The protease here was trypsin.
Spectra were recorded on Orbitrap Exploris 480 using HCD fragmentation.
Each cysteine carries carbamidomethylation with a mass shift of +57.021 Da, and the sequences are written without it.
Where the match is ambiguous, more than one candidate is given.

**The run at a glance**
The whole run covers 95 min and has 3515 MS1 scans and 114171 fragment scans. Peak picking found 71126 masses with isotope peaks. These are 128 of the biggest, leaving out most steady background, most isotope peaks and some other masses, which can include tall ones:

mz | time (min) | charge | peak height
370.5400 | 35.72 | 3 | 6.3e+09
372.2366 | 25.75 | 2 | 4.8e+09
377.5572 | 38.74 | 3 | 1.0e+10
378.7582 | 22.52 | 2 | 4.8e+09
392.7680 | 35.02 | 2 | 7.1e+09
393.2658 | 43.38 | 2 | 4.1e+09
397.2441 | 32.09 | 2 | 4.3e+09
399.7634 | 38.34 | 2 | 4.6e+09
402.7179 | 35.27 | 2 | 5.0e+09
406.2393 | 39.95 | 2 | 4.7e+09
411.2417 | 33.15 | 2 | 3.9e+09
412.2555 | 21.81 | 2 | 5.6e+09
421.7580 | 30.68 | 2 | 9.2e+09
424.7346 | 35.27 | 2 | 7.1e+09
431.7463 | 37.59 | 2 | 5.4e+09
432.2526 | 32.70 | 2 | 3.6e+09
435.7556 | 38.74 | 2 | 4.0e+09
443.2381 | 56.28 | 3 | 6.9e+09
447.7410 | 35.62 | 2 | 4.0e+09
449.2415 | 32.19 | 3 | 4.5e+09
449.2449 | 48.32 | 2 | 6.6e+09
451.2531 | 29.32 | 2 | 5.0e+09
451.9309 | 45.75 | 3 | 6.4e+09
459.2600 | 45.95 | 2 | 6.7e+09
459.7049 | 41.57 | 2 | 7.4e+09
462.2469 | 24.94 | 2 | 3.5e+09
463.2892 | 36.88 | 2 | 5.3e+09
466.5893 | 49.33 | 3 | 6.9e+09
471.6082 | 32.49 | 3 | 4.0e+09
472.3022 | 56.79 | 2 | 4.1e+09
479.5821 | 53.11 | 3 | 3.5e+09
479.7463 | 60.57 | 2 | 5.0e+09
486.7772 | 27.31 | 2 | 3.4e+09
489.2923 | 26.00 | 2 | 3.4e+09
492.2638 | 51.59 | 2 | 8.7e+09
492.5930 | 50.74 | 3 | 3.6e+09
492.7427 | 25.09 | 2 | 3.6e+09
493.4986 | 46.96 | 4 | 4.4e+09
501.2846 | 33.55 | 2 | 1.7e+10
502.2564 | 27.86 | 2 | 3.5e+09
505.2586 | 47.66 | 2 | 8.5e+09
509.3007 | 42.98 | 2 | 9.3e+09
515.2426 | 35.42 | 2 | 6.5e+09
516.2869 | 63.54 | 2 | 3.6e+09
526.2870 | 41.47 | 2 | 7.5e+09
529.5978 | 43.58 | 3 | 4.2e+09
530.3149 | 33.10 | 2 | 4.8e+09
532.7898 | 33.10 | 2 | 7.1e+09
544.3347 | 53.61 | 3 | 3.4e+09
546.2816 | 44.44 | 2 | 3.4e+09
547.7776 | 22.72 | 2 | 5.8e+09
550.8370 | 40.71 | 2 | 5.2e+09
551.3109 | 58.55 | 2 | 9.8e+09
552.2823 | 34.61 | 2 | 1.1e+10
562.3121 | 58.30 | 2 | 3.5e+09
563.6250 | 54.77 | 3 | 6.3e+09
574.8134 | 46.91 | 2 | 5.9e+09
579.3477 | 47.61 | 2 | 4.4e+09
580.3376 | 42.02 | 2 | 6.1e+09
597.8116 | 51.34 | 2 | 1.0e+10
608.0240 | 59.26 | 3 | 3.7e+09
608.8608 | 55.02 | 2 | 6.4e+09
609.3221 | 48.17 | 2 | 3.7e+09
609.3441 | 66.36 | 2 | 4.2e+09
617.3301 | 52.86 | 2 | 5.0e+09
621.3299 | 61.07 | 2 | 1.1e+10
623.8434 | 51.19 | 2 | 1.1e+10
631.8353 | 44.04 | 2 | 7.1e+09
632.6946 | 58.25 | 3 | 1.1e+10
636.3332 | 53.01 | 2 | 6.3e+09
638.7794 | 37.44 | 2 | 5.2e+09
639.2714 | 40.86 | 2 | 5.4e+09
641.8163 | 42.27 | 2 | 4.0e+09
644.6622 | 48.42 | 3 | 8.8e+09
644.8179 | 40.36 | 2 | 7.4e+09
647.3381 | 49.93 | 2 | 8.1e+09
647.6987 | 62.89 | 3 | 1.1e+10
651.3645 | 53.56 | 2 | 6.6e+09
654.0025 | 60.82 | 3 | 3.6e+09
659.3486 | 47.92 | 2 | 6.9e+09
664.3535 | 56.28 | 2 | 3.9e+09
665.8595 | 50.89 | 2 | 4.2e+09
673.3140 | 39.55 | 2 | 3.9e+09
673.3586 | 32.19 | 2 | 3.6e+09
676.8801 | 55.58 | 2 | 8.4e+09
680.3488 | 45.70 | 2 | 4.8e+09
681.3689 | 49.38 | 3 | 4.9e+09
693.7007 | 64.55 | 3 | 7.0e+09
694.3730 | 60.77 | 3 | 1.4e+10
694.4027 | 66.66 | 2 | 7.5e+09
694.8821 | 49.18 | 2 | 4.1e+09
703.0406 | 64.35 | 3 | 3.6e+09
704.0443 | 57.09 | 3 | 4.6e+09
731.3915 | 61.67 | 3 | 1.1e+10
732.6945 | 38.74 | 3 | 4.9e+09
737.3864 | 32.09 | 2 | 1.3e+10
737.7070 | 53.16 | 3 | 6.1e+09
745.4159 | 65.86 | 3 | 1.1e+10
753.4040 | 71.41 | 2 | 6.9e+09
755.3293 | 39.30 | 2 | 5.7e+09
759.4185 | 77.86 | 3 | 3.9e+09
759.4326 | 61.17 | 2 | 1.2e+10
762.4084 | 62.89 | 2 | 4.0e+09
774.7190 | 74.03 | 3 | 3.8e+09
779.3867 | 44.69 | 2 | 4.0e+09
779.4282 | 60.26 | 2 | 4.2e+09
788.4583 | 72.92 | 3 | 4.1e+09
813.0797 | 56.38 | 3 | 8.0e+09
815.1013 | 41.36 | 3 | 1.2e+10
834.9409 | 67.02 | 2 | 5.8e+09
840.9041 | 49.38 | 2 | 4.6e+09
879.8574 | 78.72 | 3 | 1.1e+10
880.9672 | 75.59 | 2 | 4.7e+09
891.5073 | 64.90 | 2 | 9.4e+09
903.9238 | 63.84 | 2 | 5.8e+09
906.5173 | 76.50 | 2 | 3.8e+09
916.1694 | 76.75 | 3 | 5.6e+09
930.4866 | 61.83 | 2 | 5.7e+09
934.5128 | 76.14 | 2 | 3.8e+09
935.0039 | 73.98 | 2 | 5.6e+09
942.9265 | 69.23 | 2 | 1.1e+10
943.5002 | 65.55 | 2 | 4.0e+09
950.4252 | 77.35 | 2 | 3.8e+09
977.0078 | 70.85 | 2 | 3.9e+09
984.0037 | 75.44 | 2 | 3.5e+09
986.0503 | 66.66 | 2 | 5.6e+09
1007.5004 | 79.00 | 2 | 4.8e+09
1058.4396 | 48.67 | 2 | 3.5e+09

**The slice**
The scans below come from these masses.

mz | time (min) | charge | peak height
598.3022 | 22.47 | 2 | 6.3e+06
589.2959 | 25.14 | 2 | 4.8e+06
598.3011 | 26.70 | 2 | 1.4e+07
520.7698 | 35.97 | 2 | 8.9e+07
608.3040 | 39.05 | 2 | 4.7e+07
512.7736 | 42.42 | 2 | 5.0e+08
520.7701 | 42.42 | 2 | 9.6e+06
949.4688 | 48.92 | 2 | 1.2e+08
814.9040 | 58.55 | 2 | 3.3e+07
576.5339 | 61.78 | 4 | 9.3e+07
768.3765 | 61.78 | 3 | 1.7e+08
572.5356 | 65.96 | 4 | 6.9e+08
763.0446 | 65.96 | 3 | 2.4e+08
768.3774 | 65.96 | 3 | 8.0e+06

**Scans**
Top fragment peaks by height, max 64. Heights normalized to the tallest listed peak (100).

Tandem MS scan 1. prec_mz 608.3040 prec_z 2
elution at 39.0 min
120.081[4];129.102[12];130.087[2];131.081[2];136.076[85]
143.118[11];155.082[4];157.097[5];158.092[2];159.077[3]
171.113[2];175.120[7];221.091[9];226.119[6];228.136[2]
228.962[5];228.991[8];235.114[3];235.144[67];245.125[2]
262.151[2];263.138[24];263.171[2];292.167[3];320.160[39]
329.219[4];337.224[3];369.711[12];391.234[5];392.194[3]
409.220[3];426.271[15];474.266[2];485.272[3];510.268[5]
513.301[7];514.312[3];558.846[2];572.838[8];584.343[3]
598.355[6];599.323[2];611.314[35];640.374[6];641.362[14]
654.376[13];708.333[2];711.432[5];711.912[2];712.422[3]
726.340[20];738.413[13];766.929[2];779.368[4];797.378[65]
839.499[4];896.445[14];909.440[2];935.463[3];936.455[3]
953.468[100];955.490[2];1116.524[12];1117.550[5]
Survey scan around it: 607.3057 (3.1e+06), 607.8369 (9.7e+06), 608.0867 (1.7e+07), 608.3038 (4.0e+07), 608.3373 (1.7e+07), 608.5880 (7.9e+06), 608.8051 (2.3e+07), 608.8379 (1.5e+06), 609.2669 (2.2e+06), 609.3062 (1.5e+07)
Proposed peptides:
1. VYGVADTTFSR (high)
Interpreted peaks: 120.081 = imm F | 129.102 = int. GV-CO | 136.076 = imm Y | 143.118 = int. VA-CO | 157.097 = int. GV | 158.092 = y1-NH3 | 171.113 = int. VA | 175.120 = y1 | 221.091 = int. YG | 228.136 = int. GVA | 235.144 = a2 | 245.125 = b2-H2O | 262.151 = y2 | 263.138 = b2 | 292.167 = a3 | 320.160 = b3 | 392.194 = y3-NH3 | 409.220 = y3 | 510.268 = y4 | 611.314 = y5 | 708.333 = y6-H2O | 726.340 = y6 | 779.368 = y7-H2O | 797.378 = y7 | 896.445 = y8 | 935.463 = y9-H2O | 936.455 = b9-H2O | 953.468 = y9 | 1116.524 = y10

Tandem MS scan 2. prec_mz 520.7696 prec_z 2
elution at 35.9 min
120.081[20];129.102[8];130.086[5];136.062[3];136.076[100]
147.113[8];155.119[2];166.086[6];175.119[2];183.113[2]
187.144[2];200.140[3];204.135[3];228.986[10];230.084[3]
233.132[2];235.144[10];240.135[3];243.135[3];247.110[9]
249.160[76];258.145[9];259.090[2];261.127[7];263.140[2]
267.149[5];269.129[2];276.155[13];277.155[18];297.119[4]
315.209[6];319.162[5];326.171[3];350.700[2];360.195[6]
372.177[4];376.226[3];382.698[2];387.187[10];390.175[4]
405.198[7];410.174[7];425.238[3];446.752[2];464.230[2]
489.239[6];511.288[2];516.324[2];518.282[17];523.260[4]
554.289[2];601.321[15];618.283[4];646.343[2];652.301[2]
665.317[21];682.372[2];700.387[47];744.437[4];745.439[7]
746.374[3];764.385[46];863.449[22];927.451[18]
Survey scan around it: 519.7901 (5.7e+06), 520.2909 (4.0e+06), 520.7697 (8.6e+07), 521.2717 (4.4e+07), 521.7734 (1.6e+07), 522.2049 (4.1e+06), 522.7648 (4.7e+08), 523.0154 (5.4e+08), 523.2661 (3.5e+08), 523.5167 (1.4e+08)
Proposed peptides:
1. LYVM(ox)LEEK (high)
Interpreted peaks: 129.102 = y1-H2O | 130.086 = y1-NH3 | 136.076 = imm Y | 147.113 = y1 | 233.132 = int. M(ox)L-CO | 235.144 = int. YV-CO | 243.135 = int. LE | 247.110 = int. VM(ox) | 249.160 = a2 | 258.145 = y2-H2O | 261.127 = int. M(ox)L | 263.140 = int. YV | 276.155 = y2 | 277.155 = b2 | 350.700 = y6-CH4SO++ | 360.195 = int. VM(ox)L | 372.177 = int. LEE | 376.226 = b3 | 382.698 = y6++ | 387.187 = y3-H2O | 405.198 = y3 | 410.174 = int. YVM(ox) | 464.230 = y7++ | 489.239 = int. VM(ox)LE | 518.282 = y4 | 523.260 = b4 | 601.321 = y5-CH4SO | 665.317 = y5 | 700.387 = y6-CH4SO | 746.374 = y6-H2O | 764.385 = y6 | 863.449 = y7-CH4SO | 927.451 = y7

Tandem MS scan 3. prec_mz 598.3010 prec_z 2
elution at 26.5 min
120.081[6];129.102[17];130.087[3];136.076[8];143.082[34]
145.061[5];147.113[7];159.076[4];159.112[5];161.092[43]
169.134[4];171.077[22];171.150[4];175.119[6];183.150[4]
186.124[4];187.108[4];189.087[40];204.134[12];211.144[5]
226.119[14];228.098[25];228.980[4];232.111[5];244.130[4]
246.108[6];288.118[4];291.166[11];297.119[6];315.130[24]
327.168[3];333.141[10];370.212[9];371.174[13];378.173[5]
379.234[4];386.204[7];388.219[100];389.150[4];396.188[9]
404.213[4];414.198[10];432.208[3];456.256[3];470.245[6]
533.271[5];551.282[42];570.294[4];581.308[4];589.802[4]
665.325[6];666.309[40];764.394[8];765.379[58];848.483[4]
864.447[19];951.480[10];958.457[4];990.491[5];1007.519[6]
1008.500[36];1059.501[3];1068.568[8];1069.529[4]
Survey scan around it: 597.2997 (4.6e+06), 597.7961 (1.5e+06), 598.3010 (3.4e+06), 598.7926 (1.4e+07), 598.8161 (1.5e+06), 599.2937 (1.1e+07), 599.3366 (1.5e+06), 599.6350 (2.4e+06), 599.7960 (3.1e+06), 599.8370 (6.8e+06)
Proposed peptides:
1. STGSVVNYPSGK (high)
Interpreted peaks: 129.102 = y1-H2O | 130.087 = y1-NH3 | 136.076 = imm Y | 145.061 = int. GS | 147.113 = y1 | 159.076 = int. TG | 161.092 = a2 | 171.077 = b2-H2O | 186.124 = y2-H2O | 187.108 = y2-NH3 | 189.087 = b2 | 204.134 = y2 | 226.119 = int. GSV-H2O | 228.098 = b3-H2O | 244.130 = int. GSV | 246.108 = b3 | 291.166 = y3 | 315.130 = b4-H2O | 333.141 = b4 | 370.212 = y4-H2O | 388.219 = y4 | 404.213 = a5 | 414.198 = b5-H2O | 432.208 = b5 | 533.271 = y5-H2O | 551.282 = y5 | 665.325 = y6 | 764.394 = y7 | 990.491 = y10-NH3 | 1007.519 = y10

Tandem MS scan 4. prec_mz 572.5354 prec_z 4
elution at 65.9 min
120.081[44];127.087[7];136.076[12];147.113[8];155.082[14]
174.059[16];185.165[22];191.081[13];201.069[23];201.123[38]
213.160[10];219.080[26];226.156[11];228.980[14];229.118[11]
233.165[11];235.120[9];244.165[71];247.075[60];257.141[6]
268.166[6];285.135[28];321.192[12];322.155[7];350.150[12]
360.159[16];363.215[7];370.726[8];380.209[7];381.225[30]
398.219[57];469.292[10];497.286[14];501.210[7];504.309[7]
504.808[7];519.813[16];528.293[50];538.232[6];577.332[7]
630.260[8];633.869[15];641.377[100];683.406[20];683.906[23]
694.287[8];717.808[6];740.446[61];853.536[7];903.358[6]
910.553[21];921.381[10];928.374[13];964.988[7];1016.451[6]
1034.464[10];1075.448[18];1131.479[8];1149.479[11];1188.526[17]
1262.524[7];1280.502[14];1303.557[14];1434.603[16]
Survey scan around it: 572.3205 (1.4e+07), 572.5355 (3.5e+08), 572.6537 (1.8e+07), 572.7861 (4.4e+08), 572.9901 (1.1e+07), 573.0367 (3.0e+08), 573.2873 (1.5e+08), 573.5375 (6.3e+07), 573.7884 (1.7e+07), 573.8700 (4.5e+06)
Proposed peptides:
1. MDLFSFHEESGPGLVLFHPK (high)
Interpreted peaks: 120.081 = imm F | 127.087 = int. GP-CO | 147.113 = y1 | 155.082 = int. GP | 185.165 = int. LV-CO | 201.123 = int. DL-CO | 213.160 = int. LV | 219.080 = a2 | 226.156 = y2-H2O | 229.118 = int. DL | 235.120 = int. HP | 244.165 = y2 | 247.075 = b2 | 257.141 = int. FH-CO | 268.166 = int. PGL | 285.135 = int. FH | 321.192 = y5++ | 360.159 = b3 | 363.215 = y3-H2O | 370.726 = y6++ | 381.225 = y3 | 398.219 = int. LFH | 497.286 = int. VLFH | 501.210 = int. SFHE | 504.309 = y9++ | 504.808 = y9++ isotope | 528.293 = y4 | 641.377 = y5 | 717.808 = b13++ | 740.446 = y6 | 853.536 = y7 | 910.553 = y8 | 1262.524 = b11-H2O | 1434.603 = b13

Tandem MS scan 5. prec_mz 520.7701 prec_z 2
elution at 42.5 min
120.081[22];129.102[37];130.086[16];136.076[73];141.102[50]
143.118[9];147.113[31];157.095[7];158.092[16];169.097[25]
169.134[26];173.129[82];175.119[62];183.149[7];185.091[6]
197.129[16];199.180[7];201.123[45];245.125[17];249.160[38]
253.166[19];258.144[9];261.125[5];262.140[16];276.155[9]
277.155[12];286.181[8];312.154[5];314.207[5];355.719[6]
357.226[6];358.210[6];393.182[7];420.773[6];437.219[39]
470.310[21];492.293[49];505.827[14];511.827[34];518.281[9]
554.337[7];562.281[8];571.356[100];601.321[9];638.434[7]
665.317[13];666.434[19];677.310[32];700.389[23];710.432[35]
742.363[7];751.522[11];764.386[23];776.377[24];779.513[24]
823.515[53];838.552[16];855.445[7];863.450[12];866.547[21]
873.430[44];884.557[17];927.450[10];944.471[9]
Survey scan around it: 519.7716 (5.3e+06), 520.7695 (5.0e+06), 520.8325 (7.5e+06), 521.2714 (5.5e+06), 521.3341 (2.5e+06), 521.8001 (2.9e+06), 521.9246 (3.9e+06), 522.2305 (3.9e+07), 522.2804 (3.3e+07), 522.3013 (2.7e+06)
Same precursor as scan 2, but 7 min later. The peaks in common include scan 2's b2, y1, y2, y4, y5, y6 and y7.
Proposed peptides:
1. LYVM(ox)LEEK (high)
Interpreted peaks: 129.102 = y1-H2O | 130.086 = y1-NH3 | 136.076 = imm Y | 147.113 = y1 | 249.160 = a2 | 258.144 = y2-H2O | 276.155 = y2 | 277.155 = b2 | 358.210 = b3-H2O | 518.281 = y4 | 601.321 = y5-CH4SO | 665.317 = y5 | 700.389 = y6-CH4SO | 764.386 = y6 | 863.450 = y7-CH4SO | 927.450 = y7

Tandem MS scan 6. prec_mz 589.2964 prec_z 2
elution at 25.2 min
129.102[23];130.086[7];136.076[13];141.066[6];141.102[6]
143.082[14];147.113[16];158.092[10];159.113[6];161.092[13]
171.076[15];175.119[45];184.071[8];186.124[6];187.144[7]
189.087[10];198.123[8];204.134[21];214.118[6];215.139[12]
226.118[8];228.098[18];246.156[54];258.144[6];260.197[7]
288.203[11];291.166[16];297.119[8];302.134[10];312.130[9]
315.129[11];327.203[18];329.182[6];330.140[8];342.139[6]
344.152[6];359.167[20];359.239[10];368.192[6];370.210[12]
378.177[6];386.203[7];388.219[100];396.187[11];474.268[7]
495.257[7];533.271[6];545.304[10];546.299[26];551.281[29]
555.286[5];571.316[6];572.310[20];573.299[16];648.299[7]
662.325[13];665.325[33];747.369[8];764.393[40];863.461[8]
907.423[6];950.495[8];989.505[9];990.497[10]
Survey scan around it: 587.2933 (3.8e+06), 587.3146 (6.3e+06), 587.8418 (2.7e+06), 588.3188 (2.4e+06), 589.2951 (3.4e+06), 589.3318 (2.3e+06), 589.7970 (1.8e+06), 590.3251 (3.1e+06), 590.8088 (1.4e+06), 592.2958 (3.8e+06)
Relative to scan 3, the neutral mass is about 18.01 Da lighter. Recurring here: that scan's b2, y1, y2, y3, y4, y5, y6 and y7. Shifted by that mass: scan 3's b4 to 315.129, y10 to 989.505.
Proposed peptides:
1. STGS(-h2o)VVNYPSGK (low)
2. ST(-h2o)GSVVNYPSGK (very low)
3. S(-h2o)TGSVVNYPSGK (very low)
The peaks do not settle the modification site.
Interpreted peaks (best match): 129.102 = y1-H2O | 130.086 = y1-NH3 | 136.076 = imm Y | 147.113 = y1 | 161.092 = a2 | 171.076 = b2-H2O | 186.124 = y2-H2O | 189.087 = b2 | 204.134 = y2 | 214.118 = int. VN | 226.118 = int. GS(-h2o)V | 228.098 = b3-H2O | 291.166 = y3 | 297.119 = b4-H2O | 315.129 = b4 | 370.210 = y4-H2O | 388.219 = y4 | 396.187 = b5-H2O | 495.257 = y10++ | 533.271 = y5-H2O | 551.281 = y5 | 648.299 = y6-NH3 | 665.325 = y6 | 747.369 = y7-NH3 | 764.393 = y7 | 863.461 = y8 | 989.505 = y10

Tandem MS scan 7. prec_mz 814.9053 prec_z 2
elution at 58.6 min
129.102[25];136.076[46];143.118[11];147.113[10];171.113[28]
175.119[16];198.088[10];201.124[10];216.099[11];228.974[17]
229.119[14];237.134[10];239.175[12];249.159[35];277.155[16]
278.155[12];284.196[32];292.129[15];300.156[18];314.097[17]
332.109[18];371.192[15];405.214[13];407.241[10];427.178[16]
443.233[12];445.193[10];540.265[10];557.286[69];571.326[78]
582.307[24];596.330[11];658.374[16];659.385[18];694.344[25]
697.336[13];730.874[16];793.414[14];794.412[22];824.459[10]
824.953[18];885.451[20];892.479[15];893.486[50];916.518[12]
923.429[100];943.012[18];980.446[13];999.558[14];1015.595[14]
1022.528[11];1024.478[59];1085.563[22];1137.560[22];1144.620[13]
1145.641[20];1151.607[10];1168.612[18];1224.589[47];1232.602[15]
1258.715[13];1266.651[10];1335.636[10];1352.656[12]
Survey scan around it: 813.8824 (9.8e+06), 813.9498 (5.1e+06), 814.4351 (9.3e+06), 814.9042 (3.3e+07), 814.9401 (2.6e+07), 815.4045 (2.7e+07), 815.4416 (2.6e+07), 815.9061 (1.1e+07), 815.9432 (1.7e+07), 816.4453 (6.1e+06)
Proposed peptides:
1. LYQSLTPEDLYMR (high)
Interpreted peaks: 136.076 = imm Y | 175.119 = y1 | 249.159 = a2 | 277.155 = b2 | 405.214 = b3 | 582.307 = y4 | 697.336 = y5 | 923.429 = y7 | 1024.478 = y8 | 1137.560 = y9 | 1224.589 = y10 | 1335.636 = y11-NH3 | 1352.656 = y11
Apparently also in the isolation window: VALIM(ox)SLANEPPVMK [z=2] - 147.113 = y1 | 171.113 = b2 | 278.155 = y2 | 284.196 = b3 | 571.326 = y5 | 885.451 = y8 | 1085.563 = y10 | 1232.602 = y11

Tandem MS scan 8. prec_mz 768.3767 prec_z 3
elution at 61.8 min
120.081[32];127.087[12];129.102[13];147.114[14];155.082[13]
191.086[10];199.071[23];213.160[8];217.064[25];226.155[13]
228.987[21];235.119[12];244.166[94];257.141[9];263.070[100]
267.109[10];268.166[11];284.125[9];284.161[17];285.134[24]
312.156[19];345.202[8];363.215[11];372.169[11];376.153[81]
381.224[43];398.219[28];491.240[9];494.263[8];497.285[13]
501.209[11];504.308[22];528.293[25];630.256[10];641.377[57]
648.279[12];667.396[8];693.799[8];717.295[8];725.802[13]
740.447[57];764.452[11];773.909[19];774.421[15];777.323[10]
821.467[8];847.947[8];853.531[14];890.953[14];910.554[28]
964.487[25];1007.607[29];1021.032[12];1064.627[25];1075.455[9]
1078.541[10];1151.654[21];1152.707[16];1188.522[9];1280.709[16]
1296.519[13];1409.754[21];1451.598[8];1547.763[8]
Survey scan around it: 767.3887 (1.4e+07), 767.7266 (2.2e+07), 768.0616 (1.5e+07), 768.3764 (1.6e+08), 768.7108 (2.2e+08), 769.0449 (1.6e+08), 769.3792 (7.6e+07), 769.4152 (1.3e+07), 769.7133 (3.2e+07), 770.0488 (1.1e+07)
Relative to scan 4, this peptide measures about 16.00 Da heavier. Shared peaks include scan 4's y2, y3, y4, y5, y6, y7, y8 and y9++. Moved by the same mass, divided by the ion's charge: scan 4's b2 to 263.070, b3 to 376.153, b13++ to 725.802.
Proposed peptides:
1. M(ox)DLFSFHEESGPGLVLFHPK (high)
Interpreted peaks: 120.081 = imm F | 127.087 = int. GP-CO | 129.102 = y1-H2O | 147.114 = y1 | 155.082 = int. GP | 199.071 = b2-CH4SO | 213.160 = int. LV | 226.155 = y2-H2O | 235.119 = int. HP | 244.166 = y2 | 257.141 = int. FH-CO | 263.070 = b2 | 267.109 = int. HE | 268.166 = int. PGL | 285.134 = int. FH | 312.156 = b3-CH4SO | 363.215 = y3-H2O | 372.169 = int. SFH | 376.153 = b3 | 381.224 = y3 | 398.219 = int. LFH | 497.285 = int. VLFH | 501.209 = int. SFHE | 504.308 = y9++ | 528.293 = y4 | 641.377 = y5 | 725.802 = b13++ | 740.447 = y6 | 773.909 = y14++ | 853.531 = y7 | 890.953 = y16++ | 910.554 = y8 | 964.487 = y17++ | 1007.607 = y9 | 1021.032 = y18++ | 1064.627 = y10 | 1078.541 = y19++ | 1151.654 = y11 | 1280.709 = y12 | 1296.519 = b11 | 1409.754 = y13

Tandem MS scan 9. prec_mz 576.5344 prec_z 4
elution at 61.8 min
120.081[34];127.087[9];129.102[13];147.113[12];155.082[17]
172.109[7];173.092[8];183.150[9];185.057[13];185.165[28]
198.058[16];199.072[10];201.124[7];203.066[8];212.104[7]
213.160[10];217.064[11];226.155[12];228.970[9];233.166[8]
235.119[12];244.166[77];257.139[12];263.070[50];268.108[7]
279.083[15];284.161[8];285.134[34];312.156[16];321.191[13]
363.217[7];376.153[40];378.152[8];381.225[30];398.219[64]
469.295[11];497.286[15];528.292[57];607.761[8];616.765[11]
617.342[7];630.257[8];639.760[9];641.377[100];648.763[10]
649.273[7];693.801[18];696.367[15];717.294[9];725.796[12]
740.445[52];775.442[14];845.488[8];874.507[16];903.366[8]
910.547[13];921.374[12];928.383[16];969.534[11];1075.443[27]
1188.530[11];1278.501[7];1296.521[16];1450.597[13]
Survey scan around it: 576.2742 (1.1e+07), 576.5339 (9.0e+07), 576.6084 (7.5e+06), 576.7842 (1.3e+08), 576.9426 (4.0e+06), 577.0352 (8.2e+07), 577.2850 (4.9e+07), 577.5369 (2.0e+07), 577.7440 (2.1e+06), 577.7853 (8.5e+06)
Same neutral mass as scan 8, in a different charge state and at about the same time. Shared peaks include that scan's b13++, y1, y2, y3, y4, y5, y6 and y8.
Proposed peptides:
1. M(ox)DLFSFHEESGPGLVLFHPK (high)
Interpreted peaks: 120.081 = imm F | 127.087 = int. GP-CO | 129.102 = y1-H2O | 147.113 = y1 | 155.082 = int. GP | 185.165 = int. LV-CO | 199.072 = b2-CH4SO | 212.104 = int. GPG | 213.160 = int. LV | 226.155 = y2-H2O | 235.119 = int. HP | 244.166 = y2 | 257.139 = int. FH-CO | 263.070 = b2 | 285.134 = int. FH | 312.156 = b3-CH4SO | 321.191 = y5++ | 363.217 = y3-H2O | 376.153 = b3 | 381.225 = y3 | 398.219 = int. LFH | 497.286 = int. VLFH | 528.292 = y4 | 639.760 = b11-H2O++ | 641.377 = y5 | 648.763 = b11++ | 696.367 = y13-H2O++ | 725.796 = b13++ | 740.445 = y6 | 910.547 = y8 | 1278.501 = b11-H2O | 1296.521 = b11 | 1450.597 = b13

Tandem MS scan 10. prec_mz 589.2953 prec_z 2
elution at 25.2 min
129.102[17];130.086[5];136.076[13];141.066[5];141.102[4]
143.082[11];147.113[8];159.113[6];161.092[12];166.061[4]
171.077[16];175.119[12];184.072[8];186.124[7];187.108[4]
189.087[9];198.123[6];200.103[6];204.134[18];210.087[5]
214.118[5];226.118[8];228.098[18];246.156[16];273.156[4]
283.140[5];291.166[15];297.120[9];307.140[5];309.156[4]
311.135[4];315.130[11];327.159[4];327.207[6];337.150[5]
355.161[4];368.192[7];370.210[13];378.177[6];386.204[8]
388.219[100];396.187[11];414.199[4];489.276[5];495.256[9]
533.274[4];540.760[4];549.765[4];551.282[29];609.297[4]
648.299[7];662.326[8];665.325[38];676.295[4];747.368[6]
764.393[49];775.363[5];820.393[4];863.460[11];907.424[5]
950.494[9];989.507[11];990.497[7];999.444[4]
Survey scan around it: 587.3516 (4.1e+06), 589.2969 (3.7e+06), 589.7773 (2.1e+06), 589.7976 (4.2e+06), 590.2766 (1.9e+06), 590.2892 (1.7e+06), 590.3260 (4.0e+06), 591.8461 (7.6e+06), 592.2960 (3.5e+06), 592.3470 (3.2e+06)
Proposed peptides:
1. ST(-h2o)GSVVNYPSGK (very low)
2. S(-h2o)TGSVVNYPSGK (very low)
3. STGS(-h2o)VVNYPSGK (very low)
The peaks do not settle the modification site.
Interpreted peaks (best match): 129.102 = y1-H2O | 130.086 = y1-NH3 | 136.076 = imm Y | 141.066 = int. T(-h2o)G | 143.082 = a2 | 147.113 = y1 | 171.077 = b2 | 186.124 = y2-H2O | 187.108 = y2-NH3 | 200.103 = a3 | 204.134 = y2 | 210.087 = b3-H2O | 214.118 = int. VN | 228.098 = b3 | 273.156 = y3-H2O | 291.166 = y3 | 297.120 = b4-H2O | 315.130 = b4 | 370.210 = y4-H2O | 386.204 = a5 | 388.219 = y4 | 396.187 = b5-H2O | 414.199 = b5 | 495.256 = b6-H2O | 533.274 = y5-H2O | 551.282 = y5 | 609.297 = b7-H2O | 648.299 = y6-NH3 | 665.325 = y6 | 747.368 = y7-NH3 | 764.393 = y7 | 863.460 = y8 | 950.494 = y9 | 989.507 = y10-H2O | 990.497 = y10-NH3

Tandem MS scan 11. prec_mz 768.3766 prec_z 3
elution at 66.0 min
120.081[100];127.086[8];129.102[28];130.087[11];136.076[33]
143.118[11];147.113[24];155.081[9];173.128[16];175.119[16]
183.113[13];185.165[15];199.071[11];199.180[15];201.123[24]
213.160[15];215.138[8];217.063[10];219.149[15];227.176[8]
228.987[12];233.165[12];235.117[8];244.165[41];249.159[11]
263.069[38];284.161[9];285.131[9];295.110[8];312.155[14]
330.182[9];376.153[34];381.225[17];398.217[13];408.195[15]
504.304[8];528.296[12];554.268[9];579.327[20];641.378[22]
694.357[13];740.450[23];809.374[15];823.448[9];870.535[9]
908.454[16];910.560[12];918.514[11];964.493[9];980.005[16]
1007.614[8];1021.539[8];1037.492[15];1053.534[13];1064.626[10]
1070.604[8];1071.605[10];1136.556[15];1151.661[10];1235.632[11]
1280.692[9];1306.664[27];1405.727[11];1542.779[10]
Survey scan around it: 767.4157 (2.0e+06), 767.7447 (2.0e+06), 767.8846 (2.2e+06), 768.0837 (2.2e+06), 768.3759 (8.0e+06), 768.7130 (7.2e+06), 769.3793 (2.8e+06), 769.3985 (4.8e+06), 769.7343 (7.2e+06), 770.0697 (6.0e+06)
The same precursor as scan 8, but 4 min later. Shared peaks include scan 8's y6, y8, y9, y9++, y10, y11, y12 and y17++.
Proposed peptides:
1. M(ox)DLFSFHEESGPGLVLFHPK (high)
Interpreted peaks: 120.081 = imm F | 129.102 = y1-H2O | 130.087 = y1-NH3 | 147.113 = y1 | 199.071 = b2-CH4SO | 244.165 = y2 | 263.069 = b2 | 312.155 = b3-CH4SO | 376.153 = b3 | 381.225 = y3 | 398.217 = int. LFH | 504.304 = y9++ | 528.296 = y4 | 641.378 = y5 | 740.450 = y6 | 910.560 = y8 | 964.493 = y17++ | 1007.614 = y9 | 1064.626 = y10 | 1151.661 = y11 | 1280.692 = y12

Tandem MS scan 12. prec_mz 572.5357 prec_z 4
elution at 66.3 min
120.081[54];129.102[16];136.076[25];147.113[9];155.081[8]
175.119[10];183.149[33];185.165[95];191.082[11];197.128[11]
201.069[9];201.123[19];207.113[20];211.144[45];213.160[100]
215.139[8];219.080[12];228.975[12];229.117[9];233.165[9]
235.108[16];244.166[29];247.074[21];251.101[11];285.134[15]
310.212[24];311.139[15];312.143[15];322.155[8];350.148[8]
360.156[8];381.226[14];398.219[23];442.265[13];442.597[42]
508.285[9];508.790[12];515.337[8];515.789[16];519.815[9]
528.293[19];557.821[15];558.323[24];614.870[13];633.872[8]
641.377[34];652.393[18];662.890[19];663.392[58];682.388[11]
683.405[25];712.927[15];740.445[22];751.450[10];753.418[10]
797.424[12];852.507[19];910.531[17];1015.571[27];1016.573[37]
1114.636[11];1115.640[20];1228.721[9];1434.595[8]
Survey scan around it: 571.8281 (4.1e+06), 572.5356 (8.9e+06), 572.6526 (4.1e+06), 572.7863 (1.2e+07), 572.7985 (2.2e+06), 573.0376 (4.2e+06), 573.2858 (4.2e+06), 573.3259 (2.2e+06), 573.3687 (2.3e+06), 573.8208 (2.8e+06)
The same precursor as scan 4 and at about the same time. Recurring here: that scan's b3, b13, y1, y2, y3, y4, y5 and y6.
Proposed peptides:
1. MDLFSFHEESGPGLVLFHPK (fairly high)
Interpreted peaks: 120.081 = imm F | 129.102 = y1-H2O | 147.113 = y1 | 219.080 = a2 | 244.166 = y2 | 247.074 = b2 | 360.156 = b3 | 381.226 = y3 | 528.293 = y4 | 641.377 = y5 | 740.445 = y6 | 1434.595 = b13

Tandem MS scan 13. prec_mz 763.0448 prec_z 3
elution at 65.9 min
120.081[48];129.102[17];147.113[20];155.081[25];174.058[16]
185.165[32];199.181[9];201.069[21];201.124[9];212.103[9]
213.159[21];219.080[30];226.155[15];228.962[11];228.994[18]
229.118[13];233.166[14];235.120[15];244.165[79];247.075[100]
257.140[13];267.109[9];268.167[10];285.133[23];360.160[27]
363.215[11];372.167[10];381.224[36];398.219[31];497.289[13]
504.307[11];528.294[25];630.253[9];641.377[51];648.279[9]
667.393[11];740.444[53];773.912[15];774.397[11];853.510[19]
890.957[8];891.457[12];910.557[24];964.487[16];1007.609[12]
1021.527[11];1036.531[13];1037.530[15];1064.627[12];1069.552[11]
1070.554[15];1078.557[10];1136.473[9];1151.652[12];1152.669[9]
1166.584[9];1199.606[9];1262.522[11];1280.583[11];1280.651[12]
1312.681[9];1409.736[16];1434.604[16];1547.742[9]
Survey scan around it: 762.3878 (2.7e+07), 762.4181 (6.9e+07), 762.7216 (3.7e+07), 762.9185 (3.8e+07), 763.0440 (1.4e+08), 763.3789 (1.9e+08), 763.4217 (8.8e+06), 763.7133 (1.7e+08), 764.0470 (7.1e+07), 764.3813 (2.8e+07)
Same neutral mass as scan 4, at another charge and at about the same time. The peaks in common include that scan's y1, y2, y3, y4, y5, y6, y8 and y9++.
Proposed peptides:
1. MDLFSFHEESGPGLVLFHPK (high)
Interpreted peaks: 120.081 = imm F | 129.102 = y1-H2O | 147.113 = y1 | 155.081 = int. GP | 185.165 = int. LV-CO | 201.124 = int. DL-CO | 212.103 = int. GPG | 213.159 = int. LV | 219.080 = a2 | 226.155 = y2-H2O | 229.118 = int. DL | 235.120 = int. HP | 244.165 = y2 | 247.075 = b2 | 257.140 = int. FH-CO | 267.109 = int. HE | 268.167 = int. PGL | 285.133 = int. FH | 360.160 = b3 | 363.215 = y3-H2O | 372.167 = int. SFH | 381.224 = y3 | 398.219 = int. LFH | 497.289 = int. VLFH | 504.307 = y9++ | 528.294 = y4 | 641.377 = y5 | 740.444 = y6 | 773.912 = y14++ | 890.957 = y16++ | 891.457 = y16++ isotope | 910.557 = y8 | 964.487 = y17++ | 1007.609 = y9 | 1064.627 = y10 | 1069.552 = y19-H2O++ | 1078.557 = y19++ | 1136.473 = b9 | 1151.652 = y11 | 1262.522 = b11-H2O | 1409.736 = y13 | 1434.604 = b13

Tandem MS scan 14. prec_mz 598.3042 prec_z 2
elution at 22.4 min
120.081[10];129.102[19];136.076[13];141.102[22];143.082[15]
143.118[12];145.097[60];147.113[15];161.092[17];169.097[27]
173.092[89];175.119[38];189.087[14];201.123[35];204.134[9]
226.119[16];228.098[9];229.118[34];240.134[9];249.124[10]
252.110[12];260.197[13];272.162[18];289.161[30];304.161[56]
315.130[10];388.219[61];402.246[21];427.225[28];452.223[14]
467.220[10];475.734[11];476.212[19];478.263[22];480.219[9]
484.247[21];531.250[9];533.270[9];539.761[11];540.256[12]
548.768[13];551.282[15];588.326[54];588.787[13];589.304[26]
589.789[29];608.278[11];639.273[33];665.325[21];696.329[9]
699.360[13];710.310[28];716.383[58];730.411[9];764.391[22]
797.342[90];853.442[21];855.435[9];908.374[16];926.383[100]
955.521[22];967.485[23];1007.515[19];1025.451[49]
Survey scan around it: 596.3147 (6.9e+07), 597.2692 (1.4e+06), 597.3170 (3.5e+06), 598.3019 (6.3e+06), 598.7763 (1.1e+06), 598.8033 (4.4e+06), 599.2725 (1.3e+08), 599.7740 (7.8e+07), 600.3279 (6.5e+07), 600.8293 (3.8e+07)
Same precursor as scan 3, but 4 min earlier. Shared peaks include scan 3's b2, y1, y2, y4, y5, y6, y7 and y10.
Proposed peptides:
1. STGSVVNYPSGK (fairly high)
Interpreted peaks: 129.102 = y1-H2O | 136.076 = imm Y | 147.113 = y1 | 161.092 = a2 | 189.087 = b2 | 204.134 = y2 | 228.098 = b3-H2O | 315.130 = b4-H2O | 388.219 = y4 | 533.270 = y5-H2O | 551.282 = y5 | 589.789 = parent-NH3++ | 665.325 = y6 | 764.391 = y7 | 1007.515 = y10

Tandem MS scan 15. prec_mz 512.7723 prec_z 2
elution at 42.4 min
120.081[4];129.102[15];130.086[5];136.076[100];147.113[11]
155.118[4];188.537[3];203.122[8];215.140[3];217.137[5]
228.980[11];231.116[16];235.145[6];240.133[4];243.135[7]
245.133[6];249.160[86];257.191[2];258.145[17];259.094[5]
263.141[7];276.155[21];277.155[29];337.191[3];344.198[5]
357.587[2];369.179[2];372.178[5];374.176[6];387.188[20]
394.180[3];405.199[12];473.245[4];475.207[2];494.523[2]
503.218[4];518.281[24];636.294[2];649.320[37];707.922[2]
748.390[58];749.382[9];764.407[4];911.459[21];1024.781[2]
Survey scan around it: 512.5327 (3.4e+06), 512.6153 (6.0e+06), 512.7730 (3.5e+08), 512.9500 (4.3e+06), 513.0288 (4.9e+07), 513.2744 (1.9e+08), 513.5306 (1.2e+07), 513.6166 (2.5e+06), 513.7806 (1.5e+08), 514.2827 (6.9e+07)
Against scan 2, the neutral mass is about 15.99 Da lighter. Shared peaks include scan 2's b2, y1, y2, y3 and y4. Moved by the same mass: that scan's y5 to 649.320, y6 to 748.390, y7 to 911.459.
Proposed peptides:
1. LYVMLEEK (high)
Interpreted peaks: 129.102 = y1-H2O | 130.086 = y1-NH3 | 136.076 = imm Y | 147.113 = y1 | 203.122 = int. VM-CO | 215.140 = int. LE-CO | 217.137 = int. ML-CO | 231.116 = int. VM | 235.145 = int. YV-CO | 243.135 = int. LE | 245.133 = int. ML | 249.160 = a2 | 258.145 = y2-H2O | 259.094 = int. EE | 263.141 = int. YV | 276.155 = y2 | 277.155 = b2 | 344.198 = int. VML | 372.178 = int. LEE | 374.176 = int. MLE | 387.188 = y3-H2O | 394.180 = int. YVM | 405.199 = y3 | 473.245 = int. VMLE | 503.218 = int. MLEE | 518.281 = y4 | 649.320 = y5 | 748.390 = y6 | 749.382 = b6 | 911.459 = y7

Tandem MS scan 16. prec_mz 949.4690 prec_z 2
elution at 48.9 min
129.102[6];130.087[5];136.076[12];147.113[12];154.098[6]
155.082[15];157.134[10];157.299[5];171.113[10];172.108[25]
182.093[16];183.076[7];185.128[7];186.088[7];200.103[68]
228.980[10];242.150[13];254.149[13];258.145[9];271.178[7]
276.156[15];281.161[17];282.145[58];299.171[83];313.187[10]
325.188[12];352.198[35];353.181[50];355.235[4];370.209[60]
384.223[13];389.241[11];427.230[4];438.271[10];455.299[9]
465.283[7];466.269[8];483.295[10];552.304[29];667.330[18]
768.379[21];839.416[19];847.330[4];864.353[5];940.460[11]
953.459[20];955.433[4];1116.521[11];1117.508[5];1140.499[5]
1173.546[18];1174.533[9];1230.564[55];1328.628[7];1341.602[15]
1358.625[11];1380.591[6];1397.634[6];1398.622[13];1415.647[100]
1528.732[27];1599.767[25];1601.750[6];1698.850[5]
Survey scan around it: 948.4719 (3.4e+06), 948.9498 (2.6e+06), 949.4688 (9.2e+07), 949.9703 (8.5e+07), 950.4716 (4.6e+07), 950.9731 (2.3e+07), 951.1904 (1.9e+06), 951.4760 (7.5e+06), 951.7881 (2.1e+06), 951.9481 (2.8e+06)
Proposed peptides:
1. QAVAIGQGGYNATDYLEK (high)
Interpreted peaks: 129.102 = y1-H2O | 130.087 = y1-NH3 | 136.076 = imm Y | 147.113 = y1 | 157.134 = int. AI-CO | 171.113 = int. AV | 172.108 = a2 | 182.093 = b2-H2O | 183.076 = b2-NH3 | 185.128 = int. AI | 186.088 = int. GQ | 200.103 = b2 | 242.150 = int. AVA | 258.145 = y2-H2O | 271.178 = a3 | 276.156 = y2 | 281.161 = b3-H2O | 282.145 = b3-NH3 | 299.171 = b3 | 352.198 = b4-H2O | 353.181 = b4-NH3 | 355.235 = int. AVAI | 370.209 = b4 | 389.241 = y3 | 455.299 = a5 | 465.283 = b5-H2O | 466.269 = b5-NH3 | 483.295 = b5 | 552.304 = y4 | 667.330 = y5 | 768.379 = y6 | 839.416 = y7 | 940.460 = parent-H2O++ | 953.459 = y8 | 1116.521 = y9 | 1173.546 = y10 | 1230.564 = y11 | 1328.628 = b14-H2O | 1341.602 = y12-NH3 | 1358.625 = y12 | 1397.634 = y13-H2O | 1398.622 = y13-NH3 | 1415.647 = y13 | 1528.732 = y14 | 1599.767 = y15 | 1698.850 = y16

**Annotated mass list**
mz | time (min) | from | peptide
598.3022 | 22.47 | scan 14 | STGSVVNYPSGK
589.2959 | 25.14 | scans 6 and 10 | STGS(-h2o)VVNYPSGK (site uncertain)
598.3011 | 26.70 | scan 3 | STGSVVNYPSGK
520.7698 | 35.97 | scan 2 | LYVM(ox)LEEK
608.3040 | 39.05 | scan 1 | VYGVADTTFSR
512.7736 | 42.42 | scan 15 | LYVMLEEK
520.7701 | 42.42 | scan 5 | LYVM(ox)LEEK
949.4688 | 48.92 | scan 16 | QAVAIGQGGYNATDYLEK
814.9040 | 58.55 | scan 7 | LYQSLTPEDLYMR
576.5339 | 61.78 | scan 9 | M(ox)DLFSFHEESGPGLVLFHPK
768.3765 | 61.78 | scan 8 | M(ox)DLFSFHEESGPGLVLFHPK
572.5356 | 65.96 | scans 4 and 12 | MDLFSFHEESGPGLVLFHPK
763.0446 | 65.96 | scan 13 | MDLFSFHEESGPGLVLFHPK
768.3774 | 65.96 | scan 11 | M(ox)DLFSFHEESGPGLVLFHPK